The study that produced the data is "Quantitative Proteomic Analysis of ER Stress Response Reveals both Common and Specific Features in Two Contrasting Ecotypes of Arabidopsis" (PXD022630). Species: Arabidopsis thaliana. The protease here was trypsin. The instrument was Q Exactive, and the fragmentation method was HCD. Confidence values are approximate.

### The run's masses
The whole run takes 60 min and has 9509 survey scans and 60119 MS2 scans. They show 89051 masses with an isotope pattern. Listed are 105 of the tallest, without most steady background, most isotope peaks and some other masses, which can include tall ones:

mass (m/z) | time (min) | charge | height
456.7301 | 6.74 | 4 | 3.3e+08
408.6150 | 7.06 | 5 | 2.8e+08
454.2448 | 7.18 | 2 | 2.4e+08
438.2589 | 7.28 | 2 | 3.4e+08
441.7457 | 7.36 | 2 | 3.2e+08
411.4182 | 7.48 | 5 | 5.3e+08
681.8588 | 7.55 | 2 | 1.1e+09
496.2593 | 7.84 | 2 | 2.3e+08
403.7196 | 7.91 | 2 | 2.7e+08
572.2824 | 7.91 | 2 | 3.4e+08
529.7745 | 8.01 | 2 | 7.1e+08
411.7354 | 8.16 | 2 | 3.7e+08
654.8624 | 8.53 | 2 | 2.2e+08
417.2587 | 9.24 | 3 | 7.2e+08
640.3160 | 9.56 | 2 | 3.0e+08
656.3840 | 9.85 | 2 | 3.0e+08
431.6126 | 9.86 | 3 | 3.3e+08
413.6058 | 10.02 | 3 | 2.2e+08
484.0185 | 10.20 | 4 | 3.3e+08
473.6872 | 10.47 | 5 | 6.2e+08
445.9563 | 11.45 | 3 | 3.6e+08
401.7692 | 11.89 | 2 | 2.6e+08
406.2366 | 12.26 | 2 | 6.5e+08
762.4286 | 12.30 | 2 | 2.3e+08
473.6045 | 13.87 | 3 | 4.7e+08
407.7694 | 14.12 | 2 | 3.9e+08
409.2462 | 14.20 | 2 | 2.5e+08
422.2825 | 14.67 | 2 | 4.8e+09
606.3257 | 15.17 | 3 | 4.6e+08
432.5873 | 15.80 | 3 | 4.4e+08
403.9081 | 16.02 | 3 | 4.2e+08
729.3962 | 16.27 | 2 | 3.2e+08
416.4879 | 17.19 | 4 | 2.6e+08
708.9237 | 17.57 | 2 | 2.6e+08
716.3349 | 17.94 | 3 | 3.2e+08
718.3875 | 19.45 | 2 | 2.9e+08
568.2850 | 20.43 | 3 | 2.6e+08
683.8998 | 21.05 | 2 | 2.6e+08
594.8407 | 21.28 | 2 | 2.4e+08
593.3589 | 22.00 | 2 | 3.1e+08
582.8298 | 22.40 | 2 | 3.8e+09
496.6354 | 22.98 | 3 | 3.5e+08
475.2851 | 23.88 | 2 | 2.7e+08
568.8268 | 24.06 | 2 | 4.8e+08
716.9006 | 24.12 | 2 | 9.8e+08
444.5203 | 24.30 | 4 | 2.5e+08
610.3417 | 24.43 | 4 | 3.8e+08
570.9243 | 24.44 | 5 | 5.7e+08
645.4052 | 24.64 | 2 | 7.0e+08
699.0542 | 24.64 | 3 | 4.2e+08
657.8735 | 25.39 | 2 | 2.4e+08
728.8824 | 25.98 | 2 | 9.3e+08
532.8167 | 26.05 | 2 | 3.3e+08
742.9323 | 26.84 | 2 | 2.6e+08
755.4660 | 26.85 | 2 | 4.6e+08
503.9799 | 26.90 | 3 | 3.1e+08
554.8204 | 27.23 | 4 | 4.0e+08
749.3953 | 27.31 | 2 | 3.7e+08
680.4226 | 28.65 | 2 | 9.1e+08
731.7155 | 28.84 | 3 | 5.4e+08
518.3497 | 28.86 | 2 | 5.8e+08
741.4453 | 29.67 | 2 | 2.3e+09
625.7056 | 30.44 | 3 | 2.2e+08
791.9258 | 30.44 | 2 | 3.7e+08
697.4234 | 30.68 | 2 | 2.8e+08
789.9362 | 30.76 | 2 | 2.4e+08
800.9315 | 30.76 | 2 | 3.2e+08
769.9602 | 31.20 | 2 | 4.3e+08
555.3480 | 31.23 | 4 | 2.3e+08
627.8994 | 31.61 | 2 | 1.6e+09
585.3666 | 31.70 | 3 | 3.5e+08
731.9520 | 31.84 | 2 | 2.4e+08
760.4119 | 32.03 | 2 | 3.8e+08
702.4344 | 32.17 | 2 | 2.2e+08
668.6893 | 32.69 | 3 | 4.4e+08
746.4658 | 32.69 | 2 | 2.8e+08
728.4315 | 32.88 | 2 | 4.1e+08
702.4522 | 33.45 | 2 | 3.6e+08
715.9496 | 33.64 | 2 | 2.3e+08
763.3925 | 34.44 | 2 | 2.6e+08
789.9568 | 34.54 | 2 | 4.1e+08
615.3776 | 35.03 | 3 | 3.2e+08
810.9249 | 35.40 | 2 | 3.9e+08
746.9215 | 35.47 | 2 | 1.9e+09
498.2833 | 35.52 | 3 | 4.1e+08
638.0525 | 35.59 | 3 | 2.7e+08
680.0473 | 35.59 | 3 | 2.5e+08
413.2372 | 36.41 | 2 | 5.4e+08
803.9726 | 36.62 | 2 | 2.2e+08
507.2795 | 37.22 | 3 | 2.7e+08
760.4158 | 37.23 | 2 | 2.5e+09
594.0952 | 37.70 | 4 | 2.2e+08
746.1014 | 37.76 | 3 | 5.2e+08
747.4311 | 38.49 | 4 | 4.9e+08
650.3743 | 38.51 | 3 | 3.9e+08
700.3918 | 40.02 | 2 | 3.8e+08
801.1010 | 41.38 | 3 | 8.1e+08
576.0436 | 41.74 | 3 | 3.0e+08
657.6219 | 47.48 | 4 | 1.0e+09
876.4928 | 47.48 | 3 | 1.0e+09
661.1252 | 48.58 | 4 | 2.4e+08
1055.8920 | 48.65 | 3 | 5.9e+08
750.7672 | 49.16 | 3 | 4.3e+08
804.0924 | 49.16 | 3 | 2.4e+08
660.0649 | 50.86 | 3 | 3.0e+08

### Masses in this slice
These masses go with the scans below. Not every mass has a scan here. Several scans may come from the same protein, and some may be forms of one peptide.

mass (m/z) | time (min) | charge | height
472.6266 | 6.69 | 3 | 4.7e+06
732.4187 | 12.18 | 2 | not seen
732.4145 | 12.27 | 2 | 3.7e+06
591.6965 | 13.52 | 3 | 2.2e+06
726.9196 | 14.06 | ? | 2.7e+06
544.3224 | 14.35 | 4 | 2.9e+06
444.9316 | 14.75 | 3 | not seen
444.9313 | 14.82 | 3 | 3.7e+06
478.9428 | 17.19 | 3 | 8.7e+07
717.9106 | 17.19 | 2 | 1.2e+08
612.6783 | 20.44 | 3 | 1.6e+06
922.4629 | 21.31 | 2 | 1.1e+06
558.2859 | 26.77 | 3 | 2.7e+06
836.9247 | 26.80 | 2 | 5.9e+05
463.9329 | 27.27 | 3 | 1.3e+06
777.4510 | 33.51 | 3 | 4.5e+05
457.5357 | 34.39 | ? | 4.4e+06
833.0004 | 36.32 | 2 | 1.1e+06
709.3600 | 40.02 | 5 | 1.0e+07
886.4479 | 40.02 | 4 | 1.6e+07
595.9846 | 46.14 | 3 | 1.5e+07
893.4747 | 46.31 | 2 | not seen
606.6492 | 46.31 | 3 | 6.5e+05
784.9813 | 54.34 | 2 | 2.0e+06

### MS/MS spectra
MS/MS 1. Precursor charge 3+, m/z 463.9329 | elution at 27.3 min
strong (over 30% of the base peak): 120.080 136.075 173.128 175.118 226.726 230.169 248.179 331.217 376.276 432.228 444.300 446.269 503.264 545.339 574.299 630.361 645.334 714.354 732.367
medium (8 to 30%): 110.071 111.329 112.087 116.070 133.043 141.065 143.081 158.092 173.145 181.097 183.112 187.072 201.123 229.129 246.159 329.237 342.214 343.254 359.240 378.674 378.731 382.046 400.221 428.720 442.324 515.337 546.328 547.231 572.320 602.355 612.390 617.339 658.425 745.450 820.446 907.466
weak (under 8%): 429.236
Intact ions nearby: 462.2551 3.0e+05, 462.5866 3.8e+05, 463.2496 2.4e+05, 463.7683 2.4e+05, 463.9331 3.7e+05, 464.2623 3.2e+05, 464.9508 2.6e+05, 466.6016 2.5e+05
Rank 1: (tmt)-SDAAASLVSLAR, high
From: Armadillo repeat only 2 (ARO2, Q9FKW5)
Peaks accounted for: 574.299: b4; 545.339: y5; 446.269: y4; 230.169: cleaved tag; 503.264: b3; 175.118: y1; 714.354: b6-H2O; 432.228: b2; 645.334: b5; 732.367: b6; 173.128: internal-SL-CO; 745.450: y7; 158.092: y1-NH3; 201.123: internal-SL; 229.129: y2-NH3; 359.240: y3; 658.425: y6; 112.087: immonium R-NH3; 143.081: internal-AA; 342.214: y3-NH3; 617.339: a5; 183.112: internal-SL-H2O; 246.159: y2; 187.072: internal-DA; 429.236: y4-NH3

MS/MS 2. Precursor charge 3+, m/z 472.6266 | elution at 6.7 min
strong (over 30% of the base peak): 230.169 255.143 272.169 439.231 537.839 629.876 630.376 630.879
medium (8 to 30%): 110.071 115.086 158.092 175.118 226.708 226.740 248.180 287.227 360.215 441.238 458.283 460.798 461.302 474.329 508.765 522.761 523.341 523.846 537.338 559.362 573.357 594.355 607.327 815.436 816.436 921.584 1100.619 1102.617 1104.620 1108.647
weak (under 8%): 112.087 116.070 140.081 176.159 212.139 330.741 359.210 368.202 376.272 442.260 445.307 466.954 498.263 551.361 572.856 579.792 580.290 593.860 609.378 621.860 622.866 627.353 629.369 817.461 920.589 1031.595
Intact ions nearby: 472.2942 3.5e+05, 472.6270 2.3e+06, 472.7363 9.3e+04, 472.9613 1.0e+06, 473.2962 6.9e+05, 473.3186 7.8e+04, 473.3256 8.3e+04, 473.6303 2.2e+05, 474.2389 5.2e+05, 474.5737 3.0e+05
Rank 1: unidentified

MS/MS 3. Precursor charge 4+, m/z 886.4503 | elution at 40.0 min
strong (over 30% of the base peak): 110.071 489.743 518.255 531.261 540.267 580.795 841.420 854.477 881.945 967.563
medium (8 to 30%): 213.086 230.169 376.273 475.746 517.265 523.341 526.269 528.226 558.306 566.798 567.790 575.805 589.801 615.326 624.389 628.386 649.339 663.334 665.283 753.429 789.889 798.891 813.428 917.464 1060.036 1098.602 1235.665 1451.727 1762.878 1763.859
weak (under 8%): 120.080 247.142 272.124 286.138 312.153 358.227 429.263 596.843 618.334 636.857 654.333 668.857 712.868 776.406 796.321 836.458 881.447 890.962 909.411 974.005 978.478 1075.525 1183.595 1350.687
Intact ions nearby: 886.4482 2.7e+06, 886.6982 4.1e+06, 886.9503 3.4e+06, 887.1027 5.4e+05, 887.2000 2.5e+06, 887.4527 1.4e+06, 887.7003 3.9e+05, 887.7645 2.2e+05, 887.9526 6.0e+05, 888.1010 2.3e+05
Rank 1: (tmt)-QAEGPEHTVFVGDLAPDVTDHMLTETFK(tmt), high
From: Polyadenylate-binding protein RBP45C (RBP45C, Q93W34)
Peaks accounted for: 110.071: immonium H; 531.261: b8-H2O²⁺; 540.267: b8²⁺; 841.420: b6; 489.743: b7²⁺; 967.563: y6; 580.795: b9-H2O²⁺; 854.477: y5; 881.945: y13²⁺; 663.334: b10²⁺; 1098.602: y7; 589.801: b9²⁺; 798.891: b13²⁺; 624.389: y3; 615.326: b4; 753.429: y4; 230.169: cleaved tag; 558.306: b3; 376.273: y1; 1235.665: y8; 523.341: y2; 1762.878: y13; 813.428: a6; 213.086: internal-PD; 528.226: internal-PDVTD; 1763.859: b15-NH3; 1451.727: y10; 1060.036: y17²⁺; 917.464: y14²⁺; 665.283: internal-PDVTDH; 789.889: b13-H2O²⁺; 978.478: b7; 712.868: b11²⁺; 120.080: immonium F; 286.138: internal-GDL; 312.153: internal-PDV; 1350.687: y9; 358.227: b1; 429.263: b2; 974.005: y15²⁺; 618.334: y8²⁺; 654.333: b10-H2O²⁺; 272.124: internal-VGD; 247.142: internal-VF

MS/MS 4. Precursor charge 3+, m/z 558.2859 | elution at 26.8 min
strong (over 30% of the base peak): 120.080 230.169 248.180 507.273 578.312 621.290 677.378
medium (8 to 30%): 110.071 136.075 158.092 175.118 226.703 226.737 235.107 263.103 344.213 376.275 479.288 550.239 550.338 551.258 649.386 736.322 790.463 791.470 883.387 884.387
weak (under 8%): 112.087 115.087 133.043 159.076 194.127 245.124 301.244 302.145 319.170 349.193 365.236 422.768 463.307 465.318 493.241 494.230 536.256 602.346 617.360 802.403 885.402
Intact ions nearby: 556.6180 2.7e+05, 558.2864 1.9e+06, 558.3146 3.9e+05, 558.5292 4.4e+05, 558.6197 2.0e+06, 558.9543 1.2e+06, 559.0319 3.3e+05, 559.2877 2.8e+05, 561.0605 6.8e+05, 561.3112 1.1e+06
Rank 1: (tmt)-NYAVIFDAGSSGSR, high
From: Apyrase 1 (APY1, Q9SQG2) (or a close relative)
Peaks accounted for: 120.080: immonium F; 578.312: b3; 677.378: b4; 621.290: y7; 230.169: cleaved tag; 507.273: b2; 175.118: y1; 736.322: y8; 344.213: b1; 649.386: a4; 883.387: y9; 136.075: immonium Y; 790.463: b5; 263.103: internal-FD; 158.092: y1-NH3; 479.288: a2; 235.107: internal-YA; 112.087: immonium R-NH3; 493.241: y5; 302.145: y3-NH3; 319.170: y3; 245.124: y2-NH3

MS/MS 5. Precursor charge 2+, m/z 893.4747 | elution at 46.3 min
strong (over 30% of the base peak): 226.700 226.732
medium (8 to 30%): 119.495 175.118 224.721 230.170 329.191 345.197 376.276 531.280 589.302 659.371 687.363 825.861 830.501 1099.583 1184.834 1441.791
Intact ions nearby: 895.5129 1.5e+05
Rank 1: (tmt)-DWGVPGDLFGALPGR, fairly high
From: Peroxiredoxin Q, chloroplastic (PRXQ, Q9LU86)
Peaks accounted for: 230.170: cleaved tag; 687.363: b4; 659.371: a4; 1099.583: y11; 345.197: b1; 830.501: y8; 175.118: y1; 329.191: y3; 531.280: b2

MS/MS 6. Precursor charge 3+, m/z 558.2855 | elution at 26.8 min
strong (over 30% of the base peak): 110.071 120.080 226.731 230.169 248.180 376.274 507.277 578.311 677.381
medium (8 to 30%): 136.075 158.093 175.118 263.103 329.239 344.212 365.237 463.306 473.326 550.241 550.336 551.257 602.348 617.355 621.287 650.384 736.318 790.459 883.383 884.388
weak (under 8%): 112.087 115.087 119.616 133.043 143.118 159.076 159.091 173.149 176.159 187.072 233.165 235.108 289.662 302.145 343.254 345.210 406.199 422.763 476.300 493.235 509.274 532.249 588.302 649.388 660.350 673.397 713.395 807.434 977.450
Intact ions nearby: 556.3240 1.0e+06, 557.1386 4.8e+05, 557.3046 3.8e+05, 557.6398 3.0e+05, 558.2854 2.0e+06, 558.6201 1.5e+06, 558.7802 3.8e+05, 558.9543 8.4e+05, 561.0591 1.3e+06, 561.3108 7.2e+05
The same precursor as scan 4 and at about the same time. Recurring here: scan 4's b3, b4, b5, y1, y5, y7, y8 and y9.
Rank 1: (tmt)-NYAVIFDAGSSGSR, high
From: Apyrase 1 (APY1, Q9SQG2) (or a close relative)
Peaks accounted for: 120.080: immonium F; 677.381: b4; 578.311: b3; 230.169: cleaved tag; 507.277: b2; 621.287: y7; 175.118: y1; 736.318: y8; 136.075: immonium Y; 790.459: b5; 344.212: b1; 263.103: internal-FD; 158.093: y1-NH3; 883.383: y9; 649.388: a4; 493.235: y5; 159.076: internal-DA-CO; 302.145: y3-NH3; 406.199: y4; 660.350: b4-NH3; 532.249: y6-H2O; 235.108: internal-YA; 187.072: internal-DA; 345.210: b1 isotope; 112.087: immonium R-NH3

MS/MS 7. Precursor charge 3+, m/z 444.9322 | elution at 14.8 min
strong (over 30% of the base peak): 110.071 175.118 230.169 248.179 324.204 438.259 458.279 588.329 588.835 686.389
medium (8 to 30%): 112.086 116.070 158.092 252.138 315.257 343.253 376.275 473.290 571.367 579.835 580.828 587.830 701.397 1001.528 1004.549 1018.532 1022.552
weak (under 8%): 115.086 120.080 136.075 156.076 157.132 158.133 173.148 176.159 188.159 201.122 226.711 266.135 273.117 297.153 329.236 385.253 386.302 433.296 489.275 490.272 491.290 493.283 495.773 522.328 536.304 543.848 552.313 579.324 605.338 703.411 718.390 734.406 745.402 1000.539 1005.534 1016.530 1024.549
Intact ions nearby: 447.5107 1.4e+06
Rank 1: (tmt)-LDLDK(tmt)DR, high
From: Bifunctional bis(5'-adenosyl)-triphosphatase/adenylylsulfatase FHIT (FHIT, F4KEV7)
Peaks accounted for: 175.118: y1; 230.169: cleaved tag; 458.279: b2; 324.204: y3²⁺; 686.389: b4; 438.259: y5²⁺; 579.835: b6²⁺; 343.253: b1; 112.086: immonium R-NH3; 158.092: y1-NH3; 571.367: b3; 315.257: a1; 701.397: internal-DLDK(tmt); 522.328: b5²⁺; 495.773: y6²⁺; 745.402: y4-NH3; 273.117: y2-NH3

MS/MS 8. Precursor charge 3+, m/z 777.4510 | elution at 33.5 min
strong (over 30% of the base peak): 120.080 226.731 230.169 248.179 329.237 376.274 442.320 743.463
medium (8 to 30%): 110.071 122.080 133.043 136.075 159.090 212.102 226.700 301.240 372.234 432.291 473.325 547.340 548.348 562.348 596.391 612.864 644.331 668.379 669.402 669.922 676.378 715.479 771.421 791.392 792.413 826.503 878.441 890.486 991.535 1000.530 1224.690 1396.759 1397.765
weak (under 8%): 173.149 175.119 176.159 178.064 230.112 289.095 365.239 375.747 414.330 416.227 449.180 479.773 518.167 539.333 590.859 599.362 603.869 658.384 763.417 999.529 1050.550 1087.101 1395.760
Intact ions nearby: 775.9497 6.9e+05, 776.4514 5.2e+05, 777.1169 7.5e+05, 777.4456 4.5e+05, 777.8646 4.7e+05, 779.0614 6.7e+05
Rank 1: (tmt)-YK(tmt)LPYTLLSDEGNK(tmt) selected as M+2, high
From: Peroxiredoxin Q, chloroplastic (PRXQ, Q9LU86)
Peaks accounted for: 230.169: cleaved tag; 376.274: y1; 612.864: b6²⁺; 791.392: y5; 669.402: b7²⁺; 676.378: y4; 878.441: y6; 562.348: b5²⁺; 548.348: y3 isotope; 432.291: b3²⁺; 547.340: y3; 991.535: y7; 136.075: immonium Y; 375.747: b2²⁺; 603.869: b6-H2O²⁺; 658.384: y4-H2O; 365.239: a1

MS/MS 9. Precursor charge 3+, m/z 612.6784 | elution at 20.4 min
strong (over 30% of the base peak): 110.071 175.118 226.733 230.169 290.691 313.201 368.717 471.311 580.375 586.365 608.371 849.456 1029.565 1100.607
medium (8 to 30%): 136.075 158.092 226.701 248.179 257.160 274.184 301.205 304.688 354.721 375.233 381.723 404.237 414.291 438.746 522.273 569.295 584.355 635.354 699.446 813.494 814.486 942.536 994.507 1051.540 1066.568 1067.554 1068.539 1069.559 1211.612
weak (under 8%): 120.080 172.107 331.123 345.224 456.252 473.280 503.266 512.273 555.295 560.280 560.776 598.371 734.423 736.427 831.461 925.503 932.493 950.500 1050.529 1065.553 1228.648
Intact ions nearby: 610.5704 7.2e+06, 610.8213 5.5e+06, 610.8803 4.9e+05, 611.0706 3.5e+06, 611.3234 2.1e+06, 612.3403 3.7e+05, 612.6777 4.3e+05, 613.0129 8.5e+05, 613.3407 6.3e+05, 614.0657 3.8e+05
Rank 1: (tmt)-ALGHQASENILQAVR, high
From: Apyrase 1 (APY1, Q9SQG2)
Peaks accounted for: 110.071: immonium H; 471.311: b3; 175.118: y1; 368.717: b5²⁺; 608.371: b4; 230.169: cleaved tag; 1100.607: y10; 586.365: y5; 1029.565: y9; 580.375: a4; 304.688: b4²⁺; 404.237: b6²⁺; 813.494: y7; 414.291: b2; 942.536: y8; 699.446: y6; 569.295: b9²⁺; 301.205: b1; 158.092: y1-NH3; 814.486: y7 isotope; 1211.612: y11-NH3; 438.746: b7-H2O²⁺; 257.160: y2-NH3; 274.184: y2; 345.224: y3; 503.266: b8-H2O²⁺; 473.280: y4; 560.776: b9-NH3²⁺; 560.280: b9-H2O²⁺; 1228.648: y11; 512.273: b8²⁺; 925.503: y8-NH3; 831.461: b14²⁺; 456.252: y4-NH3; 331.123: internal-SEN; 736.427: b5

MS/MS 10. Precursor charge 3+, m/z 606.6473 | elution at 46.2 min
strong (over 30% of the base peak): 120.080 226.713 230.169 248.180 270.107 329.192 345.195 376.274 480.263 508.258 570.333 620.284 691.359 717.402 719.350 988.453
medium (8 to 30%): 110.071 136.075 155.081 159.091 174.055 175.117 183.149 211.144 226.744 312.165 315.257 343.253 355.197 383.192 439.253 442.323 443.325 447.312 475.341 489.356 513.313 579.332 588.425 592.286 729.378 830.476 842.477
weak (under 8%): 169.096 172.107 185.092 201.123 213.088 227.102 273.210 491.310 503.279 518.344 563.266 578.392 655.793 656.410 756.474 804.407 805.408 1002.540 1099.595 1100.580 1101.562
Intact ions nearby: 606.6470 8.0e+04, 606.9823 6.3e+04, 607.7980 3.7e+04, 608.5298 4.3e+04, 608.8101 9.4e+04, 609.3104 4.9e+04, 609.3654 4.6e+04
Relative to scan 5, the neutral mass is about 31.99 Da heavier. Shared peaks include that scan's b1, y1, y3 and y11. Shifted by that mass: scan 5's b2 to 563.266, b4 to 719.350.
Rank 1: (tmt)-DW(diox)GVPGDLFGALPGR, fairly high
From: Peroxiredoxin Q, chloroplastic (PRXQ, Q9LU86)
Peaks accounted for: 120.080: immonium F; 570.333: y6; 270.107: internal-PGD; 719.350: b4; 230.169: cleaved tag; 345.195: b1; 988.453: b7; 691.359: a4; 717.402: y7; 329.192: y3; 620.284: b3; 312.165: y3-NH3; 159.091: immonium W; 175.117: y1; 513.313: y5; 183.149: internal-LP-CO; 211.144: internal-LP; 155.081: internal-PG; 383.192: internal-PGDL; 830.476: y8; 592.286: a3; 1002.540: y10; 1099.595: y11; 563.266: b2

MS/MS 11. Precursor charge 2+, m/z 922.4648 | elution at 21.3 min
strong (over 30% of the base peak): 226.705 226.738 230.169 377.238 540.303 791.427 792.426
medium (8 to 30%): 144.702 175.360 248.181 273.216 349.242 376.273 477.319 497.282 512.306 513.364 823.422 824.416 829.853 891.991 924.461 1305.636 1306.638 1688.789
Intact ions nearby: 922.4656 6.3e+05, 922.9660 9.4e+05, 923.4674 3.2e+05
Rank 1: (tmt)-FYPADETPGC(cam)TK(tmt), high
From: Peroxiredoxin Q, chloroplastic (PRXQ, Q9LU86)
Peaks accounted for: 230.169: cleaved tag; 377.238: b1; 540.303: b2; 791.427: y5; 376.273: y1; 349.242: a1; 512.306: a2; 477.319: y2; 823.422: b5

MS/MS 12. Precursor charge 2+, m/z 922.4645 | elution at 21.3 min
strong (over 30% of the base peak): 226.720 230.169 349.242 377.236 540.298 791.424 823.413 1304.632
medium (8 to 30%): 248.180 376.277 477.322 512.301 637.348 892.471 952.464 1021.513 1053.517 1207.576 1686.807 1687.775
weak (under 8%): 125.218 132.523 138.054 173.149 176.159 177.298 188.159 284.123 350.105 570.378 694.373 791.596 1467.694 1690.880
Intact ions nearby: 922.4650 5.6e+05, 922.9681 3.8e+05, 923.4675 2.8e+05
The same precursor as scan 11 and at about the same time. Recurring here: scan 11's b1, b2, b5, y1, y2 and y5.
Rank 1: (tmt)-FYPADETPGC(cam)TK(tmt), high
From: Peroxiredoxin Q, chloroplastic (PRXQ, Q9LU86)
Peaks accounted for: 230.169: cleaved tag; 791.424: y5; 377.236: b1; 540.298: b2; 1304.632: y10; 349.242: a1; 823.413: b5; 512.301: a2; 376.277: y1; 1021.513: y7; 952.464: b6; 477.322: y2; 1053.517: b7; 637.348: b3; 892.471: y6; 1207.576: b9; 1467.694: y11; 694.373: y4; 284.123: internal-PAD

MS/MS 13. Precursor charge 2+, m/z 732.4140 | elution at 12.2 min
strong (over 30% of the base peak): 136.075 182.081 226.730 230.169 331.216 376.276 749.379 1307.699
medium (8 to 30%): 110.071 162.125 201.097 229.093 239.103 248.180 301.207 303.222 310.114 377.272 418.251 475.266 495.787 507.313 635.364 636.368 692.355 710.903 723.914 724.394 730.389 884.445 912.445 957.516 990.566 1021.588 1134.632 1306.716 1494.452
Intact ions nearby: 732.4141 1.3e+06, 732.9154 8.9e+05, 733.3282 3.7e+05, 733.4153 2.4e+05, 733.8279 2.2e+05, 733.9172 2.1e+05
Rank 1: (tmt)-TSGPGTVQMK(tmt), high
From: Ras-related protein RABD1 (RABD1, Q9ZRE2)
Peaks accounted for: 230.169: cleaved tag; 331.216: b1; 376.276: y1; 507.313: y2; 635.364: y3; 723.914: prec-NH3²⁺; 303.222: a1; 418.251: b2; 730.389: b6; 475.266: b3; 957.516: b8

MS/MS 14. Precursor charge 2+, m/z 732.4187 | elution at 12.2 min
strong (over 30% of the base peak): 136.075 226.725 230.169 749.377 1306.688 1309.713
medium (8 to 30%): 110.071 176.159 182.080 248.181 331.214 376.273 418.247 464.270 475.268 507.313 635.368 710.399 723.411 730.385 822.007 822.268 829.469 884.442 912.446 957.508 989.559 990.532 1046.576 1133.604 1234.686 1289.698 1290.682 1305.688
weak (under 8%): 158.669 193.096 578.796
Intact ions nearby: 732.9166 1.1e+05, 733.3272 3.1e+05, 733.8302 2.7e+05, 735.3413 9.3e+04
The same precursor as scan 13 and at about the same time. The peaks in common include scan 13's b1, b2, b3, b6, b8, y1, y2 and y3.
Rank 1: (tmt)-TSGPGTVQMK(tmt), high
From: Ras-related protein RABD1 (RABD1, Q9ZRE2)
Peaks accounted for: 230.169: cleaved tag; 1046.576: y8; 635.368: y3; 376.273: y1; 418.247: b2; 829.469: b7; 331.214: b1; 989.559: y7; 1133.604: y9; 730.385: b6; 957.508: b8; 475.268: b3; 507.313: y2; 723.411: prec-H2O²⁺

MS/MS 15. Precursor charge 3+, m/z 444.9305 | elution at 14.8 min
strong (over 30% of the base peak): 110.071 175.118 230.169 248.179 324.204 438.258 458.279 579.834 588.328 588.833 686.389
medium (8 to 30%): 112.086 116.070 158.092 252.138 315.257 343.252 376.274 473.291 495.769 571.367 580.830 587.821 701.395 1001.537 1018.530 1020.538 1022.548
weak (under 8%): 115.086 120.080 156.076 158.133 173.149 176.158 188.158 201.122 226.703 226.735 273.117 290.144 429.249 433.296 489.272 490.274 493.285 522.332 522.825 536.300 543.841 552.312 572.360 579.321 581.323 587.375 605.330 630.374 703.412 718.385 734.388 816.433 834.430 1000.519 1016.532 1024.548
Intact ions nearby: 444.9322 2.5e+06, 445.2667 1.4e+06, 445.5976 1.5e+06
The same precursor as scan 7 and at about the same time. Shared peaks include scan 7's b3, b4, b5²⁺, b6²⁺, y1, y3²⁺, y5²⁺ and y6²⁺.
Rank 1: (tmt)-LDLDK(tmt)DR, high
From: Bifunctional bis(5'-adenosyl)-triphosphatase/adenylylsulfatase FHIT (FHIT, F4KEV7)
Peaks accounted for: 175.118: y1; 230.169: cleaved tag; 458.279: b2; 324.204: y3²⁺; 438.258: y5²⁺; 686.389: b4; 579.834: b6²⁺; 343.252: b1; 473.291: internal-DK(tmt); 112.086: immonium R-NH3; 158.092: y1-NH3; 571.367: b3; 495.769: y6²⁺; 701.395: internal-DLDK(tmt); 315.257: a1; 522.332: b5²⁺; 522.825: b5²⁺ isotope; 273.117: y2-NH3; 630.374: y3-NH3; 290.144: y2; 429.249: y5-H2O²⁺

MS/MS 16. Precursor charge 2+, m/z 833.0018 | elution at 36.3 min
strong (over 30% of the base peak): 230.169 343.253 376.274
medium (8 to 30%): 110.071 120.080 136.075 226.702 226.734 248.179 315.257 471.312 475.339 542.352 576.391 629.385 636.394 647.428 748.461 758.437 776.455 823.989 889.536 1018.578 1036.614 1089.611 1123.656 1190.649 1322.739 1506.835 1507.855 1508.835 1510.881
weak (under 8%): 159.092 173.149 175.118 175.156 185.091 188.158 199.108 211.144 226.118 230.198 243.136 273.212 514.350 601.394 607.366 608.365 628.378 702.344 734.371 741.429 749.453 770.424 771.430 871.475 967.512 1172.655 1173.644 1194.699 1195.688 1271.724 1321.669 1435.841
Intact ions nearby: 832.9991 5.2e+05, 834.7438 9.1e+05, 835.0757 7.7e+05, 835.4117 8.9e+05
Rank 1: (tmt)-IQASFLEATVK(tmt), high
From: FT-interacting protein 3 (FTIP3, Q9M2R0)
Peaks accounted for: 230.169: cleaved tag; 376.274: y1; 343.253: b1; 776.455: b5; 471.312: b2; 315.257: a1; 889.536: b6; 576.391: y3; 1018.578: b7; 647.428: y4; 542.352: b3; 629.385: b4; 1322.739: y10; 120.080: immonium F; 475.339: y2; 1123.656: y8; 748.461: a5; 1089.611: b8; 1190.649: b9; 823.989: prec-H2O²⁺; 758.437: b5-H2O; 1036.614: y7; 1172.655: b9-H2O; 1173.644: b9-NH3; 1194.699: y9; 1271.724: b10-H2O; 514.350: a3; 601.394: a4; 1195.688: y9 isotope; 749.453: a5 isotope; 243.136: internal-LE

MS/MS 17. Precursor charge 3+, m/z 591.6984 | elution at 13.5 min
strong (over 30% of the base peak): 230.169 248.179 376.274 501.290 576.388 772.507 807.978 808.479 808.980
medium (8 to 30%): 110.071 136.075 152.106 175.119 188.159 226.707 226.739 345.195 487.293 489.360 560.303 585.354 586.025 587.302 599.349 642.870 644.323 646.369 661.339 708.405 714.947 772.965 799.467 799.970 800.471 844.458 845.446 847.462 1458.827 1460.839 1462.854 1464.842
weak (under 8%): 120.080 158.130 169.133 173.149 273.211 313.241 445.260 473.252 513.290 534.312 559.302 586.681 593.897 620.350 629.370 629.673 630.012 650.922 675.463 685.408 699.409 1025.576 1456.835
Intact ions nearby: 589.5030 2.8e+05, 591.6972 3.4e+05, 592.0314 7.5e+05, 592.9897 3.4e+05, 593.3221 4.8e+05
Rank 1: (tmt)-DQNGK(tmt)PVSLK(tmt), high
From: Peroxiredoxin Q, chloroplastic (PRXQ, Q9LU86)
Peaks accounted for: 230.169: cleaved tag; 772.507: y5; 501.290: b5²⁺; 376.274: y1; 576.388: y3; 345.195: b1; 586.025: prec-NH3³⁺; 599.349: b7²⁺; 714.947: y9²⁺; 489.360: y2; 642.870: b8²⁺; 587.302: b3; 644.323: b4; 473.252: b2; 650.922: y8²⁺; 699.409: b9²⁺; 445.260: a2; 593.897: y7²⁺; 675.463: y4; 559.302: a3

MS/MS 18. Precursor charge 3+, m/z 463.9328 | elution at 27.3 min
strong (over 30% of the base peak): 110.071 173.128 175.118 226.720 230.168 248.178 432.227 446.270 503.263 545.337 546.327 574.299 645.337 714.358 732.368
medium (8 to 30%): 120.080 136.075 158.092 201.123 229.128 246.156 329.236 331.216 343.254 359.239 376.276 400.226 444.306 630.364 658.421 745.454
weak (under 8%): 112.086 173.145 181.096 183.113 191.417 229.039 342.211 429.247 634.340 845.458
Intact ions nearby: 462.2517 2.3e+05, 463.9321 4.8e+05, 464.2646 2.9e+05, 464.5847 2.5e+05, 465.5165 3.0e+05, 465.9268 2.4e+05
Same precursor as scan 1 and at about the same time. Shared peaks include that scan's b6, y1, y2, y3, y4, y5, y6 and y7.
Rank 1: (tmt)-SDAAASLVSLAR, high
From: Armadillo repeat only 2 (ARO2, Q9FKW5)
Peaks accounted for: 574.299: b4; 446.270: y4; 545.337: y5; 503.263: b3; 175.118: y1; 714.358: b6-H2O; 645.337: b5; 230.168: cleaved tag; 432.227: b2; 732.368: b6; 173.128: internal-SL-CO; 201.123: internal-SL; 359.239: y3; 229.128: y2-NH3; 658.421: y6; 745.454: y7; 246.156: y2; 158.092: y1-NH3; 342.211: y3-NH3; 845.458: b7; 183.113: internal-SL-H2O; 112.086: immonium R-NH3; 429.247: y4-NH3

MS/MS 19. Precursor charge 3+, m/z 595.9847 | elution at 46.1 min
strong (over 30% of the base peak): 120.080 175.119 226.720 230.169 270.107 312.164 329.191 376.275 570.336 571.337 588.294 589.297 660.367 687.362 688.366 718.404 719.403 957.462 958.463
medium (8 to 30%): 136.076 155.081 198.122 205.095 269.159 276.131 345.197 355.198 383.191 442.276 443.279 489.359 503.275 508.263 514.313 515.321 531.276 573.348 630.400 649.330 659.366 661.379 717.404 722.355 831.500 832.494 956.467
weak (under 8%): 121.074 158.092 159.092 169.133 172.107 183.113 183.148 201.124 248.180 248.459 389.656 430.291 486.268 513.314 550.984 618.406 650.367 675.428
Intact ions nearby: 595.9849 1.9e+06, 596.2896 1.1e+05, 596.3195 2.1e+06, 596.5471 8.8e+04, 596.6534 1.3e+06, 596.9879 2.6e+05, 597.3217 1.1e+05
The same neutral mass as scan 5, in a different charge state and at about the same time. The peaks in common include that scan's b1, b2, b4, y1 and y3.
Rank 1: (tmt)-DWGVPGDLFGALPGR, high
From: Peroxiredoxin Q, chloroplastic (PRXQ, Q9LU86)
Peaks accounted for: 120.080: immonium F; 270.107: internal-PGD; 687.362: b4; 588.294: b3; 312.164: y3-NH3; 570.336: y6; 175.119: y1; 329.191: y3; 230.169: cleaved tag; 345.197: b1; 659.366: a4; 717.404: y7; 956.467: b7; 531.276: b2; 276.131: internal-FGA; 383.191: internal-PGDL; 503.275: a2; 442.276: y4; 513.314: y5; 158.092: y1-NH3; 159.092: immonium W

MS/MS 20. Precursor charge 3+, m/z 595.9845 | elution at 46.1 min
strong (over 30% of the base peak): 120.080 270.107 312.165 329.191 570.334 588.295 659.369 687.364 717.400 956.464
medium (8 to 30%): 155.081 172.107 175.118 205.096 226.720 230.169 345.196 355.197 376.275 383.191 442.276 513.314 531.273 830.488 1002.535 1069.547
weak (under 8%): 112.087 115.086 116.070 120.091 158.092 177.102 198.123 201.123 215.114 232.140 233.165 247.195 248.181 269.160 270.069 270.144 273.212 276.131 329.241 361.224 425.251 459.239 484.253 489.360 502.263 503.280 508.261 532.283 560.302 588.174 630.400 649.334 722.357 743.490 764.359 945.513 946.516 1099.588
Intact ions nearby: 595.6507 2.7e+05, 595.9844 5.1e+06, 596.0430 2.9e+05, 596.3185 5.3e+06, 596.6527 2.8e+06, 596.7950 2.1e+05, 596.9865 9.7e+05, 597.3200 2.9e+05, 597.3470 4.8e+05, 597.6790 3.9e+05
Same precursor as scan 19 and at about the same time. Recurring here: scan 19's b4, b7, y1, y3, y4, y5, y6 and y7.
Rank 1: (tmt)-DWGVPGDLFGALPGR, high
From: Peroxiredoxin Q, chloroplastic (PRXQ, Q9LU86)
Peaks accounted for: 687.364: b4; 588.295: b3; 270.107: internal-PGD; 570.334: y6; 120.080: immonium F; 717.400: y7; 659.369: a4; 956.464: b7; 312.165: y3-NH3; 329.191: y3; 345.196: b1; 175.118: y1; 531.273: b2; 513.314: y5; 442.276: y4; 155.081: internal-PG; 230.169: cleaved tag; 383.191: internal-PGDL; 205.096: internal-FG; 1069.547: b8; 830.488: y8; 1002.535: y10; 276.131: internal-FGA; 503.280: a2; 560.302: a3; 215.114: y2-NH3; 1099.588: y11; 112.087: immonium R-NH3; 532.283: b2 isotope; 425.251: y4-NH3; 158.092: y1-NH3; 945.513: y9; 177.102: internal-FG-CO; 232.140: y2

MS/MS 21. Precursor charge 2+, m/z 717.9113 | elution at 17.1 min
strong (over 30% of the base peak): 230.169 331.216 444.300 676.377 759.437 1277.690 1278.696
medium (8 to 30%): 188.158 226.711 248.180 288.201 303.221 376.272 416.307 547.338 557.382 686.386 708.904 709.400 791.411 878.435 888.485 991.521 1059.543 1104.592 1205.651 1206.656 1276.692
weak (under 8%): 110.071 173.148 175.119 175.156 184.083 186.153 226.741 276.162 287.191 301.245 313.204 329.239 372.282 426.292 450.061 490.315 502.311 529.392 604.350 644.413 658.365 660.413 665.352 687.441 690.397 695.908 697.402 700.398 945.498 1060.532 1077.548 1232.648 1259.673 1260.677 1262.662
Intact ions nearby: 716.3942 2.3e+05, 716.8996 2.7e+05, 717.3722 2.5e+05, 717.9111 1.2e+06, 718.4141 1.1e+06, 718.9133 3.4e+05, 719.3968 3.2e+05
Rank 1: (tmt)-TLLSDEGNK(tmt), high
From: Peroxiredoxin Q, chloroplastic (PRXQ, Q9LU86)
Peaks accounted for: 230.169: cleaved tag; 331.216: b1; 444.300: b2; 676.377: y4; 759.437: b5; 878.435: y6; 991.521: y7; 557.382: b3; 547.338: y3; 376.272: y1; 1104.592: y8; 888.485: b6; 303.221: a1; 709.400: prec-NH3²⁺; 708.904: prec-H2O²⁺; 791.411: y5; 416.307: a2; 1059.543: b8; 1060.532: b8 isotope; 644.413: b4; 426.292: b2-H2O; 490.315: y2; 945.498: b7; 658.365: y4-H2O; 529.392: a3

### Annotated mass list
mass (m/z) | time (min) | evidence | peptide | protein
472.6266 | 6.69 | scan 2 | not assigned | -
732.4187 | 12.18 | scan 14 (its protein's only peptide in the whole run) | (tmt)-TSGPGTVQMK(tmt) | RABD1 (rests on one peptide)
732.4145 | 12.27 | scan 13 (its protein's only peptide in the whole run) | (tmt)-TSGPGTVQMK(tmt) | RABD1 (rests on one peptide)
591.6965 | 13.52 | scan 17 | (tmt)-DQNGK(tmt)PVSLK(tmt) | PRXQ
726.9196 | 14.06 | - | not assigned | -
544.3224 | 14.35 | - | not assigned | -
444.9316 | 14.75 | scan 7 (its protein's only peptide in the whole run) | (tmt)-LDLDK(tmt)DR | FHIT (rests on one peptide)
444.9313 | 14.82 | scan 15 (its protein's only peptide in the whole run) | (tmt)-LDLDK(tmt)DR | FHIT (rests on one peptide)
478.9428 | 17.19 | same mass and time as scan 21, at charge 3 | (tmt)-TLLSDEGNK(tmt) | PRXQ
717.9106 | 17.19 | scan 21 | (tmt)-TLLSDEGNK(tmt) | PRXQ
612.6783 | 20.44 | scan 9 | (tmt)-ALGHQASENILQAVR | APY1
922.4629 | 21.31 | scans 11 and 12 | (tmt)-FYPADETPGC(cam)TK(tmt) | PRXQ
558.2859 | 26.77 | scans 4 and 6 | (tmt)-NYAVIFDAGSSGSR | APY1 (or a close relative)
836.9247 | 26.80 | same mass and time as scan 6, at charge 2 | (tmt)-NYAVIFDAGSSGSR | APY1 (or a close relative)
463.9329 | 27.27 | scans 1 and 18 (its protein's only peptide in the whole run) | (tmt)-SDAAASLVSLAR | ARO2 (rests on one peptide)
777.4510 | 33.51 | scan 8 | (tmt)-YK(tmt)LPYTLLSDEGNK(tmt) selected as M+2 | PRXQ
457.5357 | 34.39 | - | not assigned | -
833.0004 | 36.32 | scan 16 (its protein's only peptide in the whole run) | (tmt)-IQASFLEATVK(tmt) | FTIP3 (rests on one peptide)
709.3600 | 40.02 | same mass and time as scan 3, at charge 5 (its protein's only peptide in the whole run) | (tmt)-QAEGPEHTVFVGDLAPDVTDHMLTETFK(tmt) | RBP45C (rests on one peptide)
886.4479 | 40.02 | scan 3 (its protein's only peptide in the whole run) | (tmt)-QAEGPEHTVFVGDLAPDVTDHMLTETFK(tmt) | RBP45C (rests on one peptide)
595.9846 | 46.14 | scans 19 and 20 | (tmt)-DWGVPGDLFGALPGR | PRXQ
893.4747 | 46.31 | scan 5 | (tmt)-DWGVPGDLFGALPGR | PRXQ
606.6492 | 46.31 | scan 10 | (tmt)-DW(diox)GVPGDLFGALPGR | PRXQ
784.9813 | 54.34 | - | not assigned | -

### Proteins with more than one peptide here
- Scans 4, 6 and 9: 2 peptides of Apyrase 1 (APY1, Q9SQG2). These scans cover residues 69-82 and 156-170 of its 471 residues. 1 of the peptides could also come from a close relative.
- Scans 5, 8, 10, 11, 12, 17, 19, 20 and 21: 5 peptides of Peroxiredoxin Q, chloroplastic (PRXQ, Q9LU86). These scans cover residues 82-91, 102-113, 150-163 and 167-181 of its 216 residues.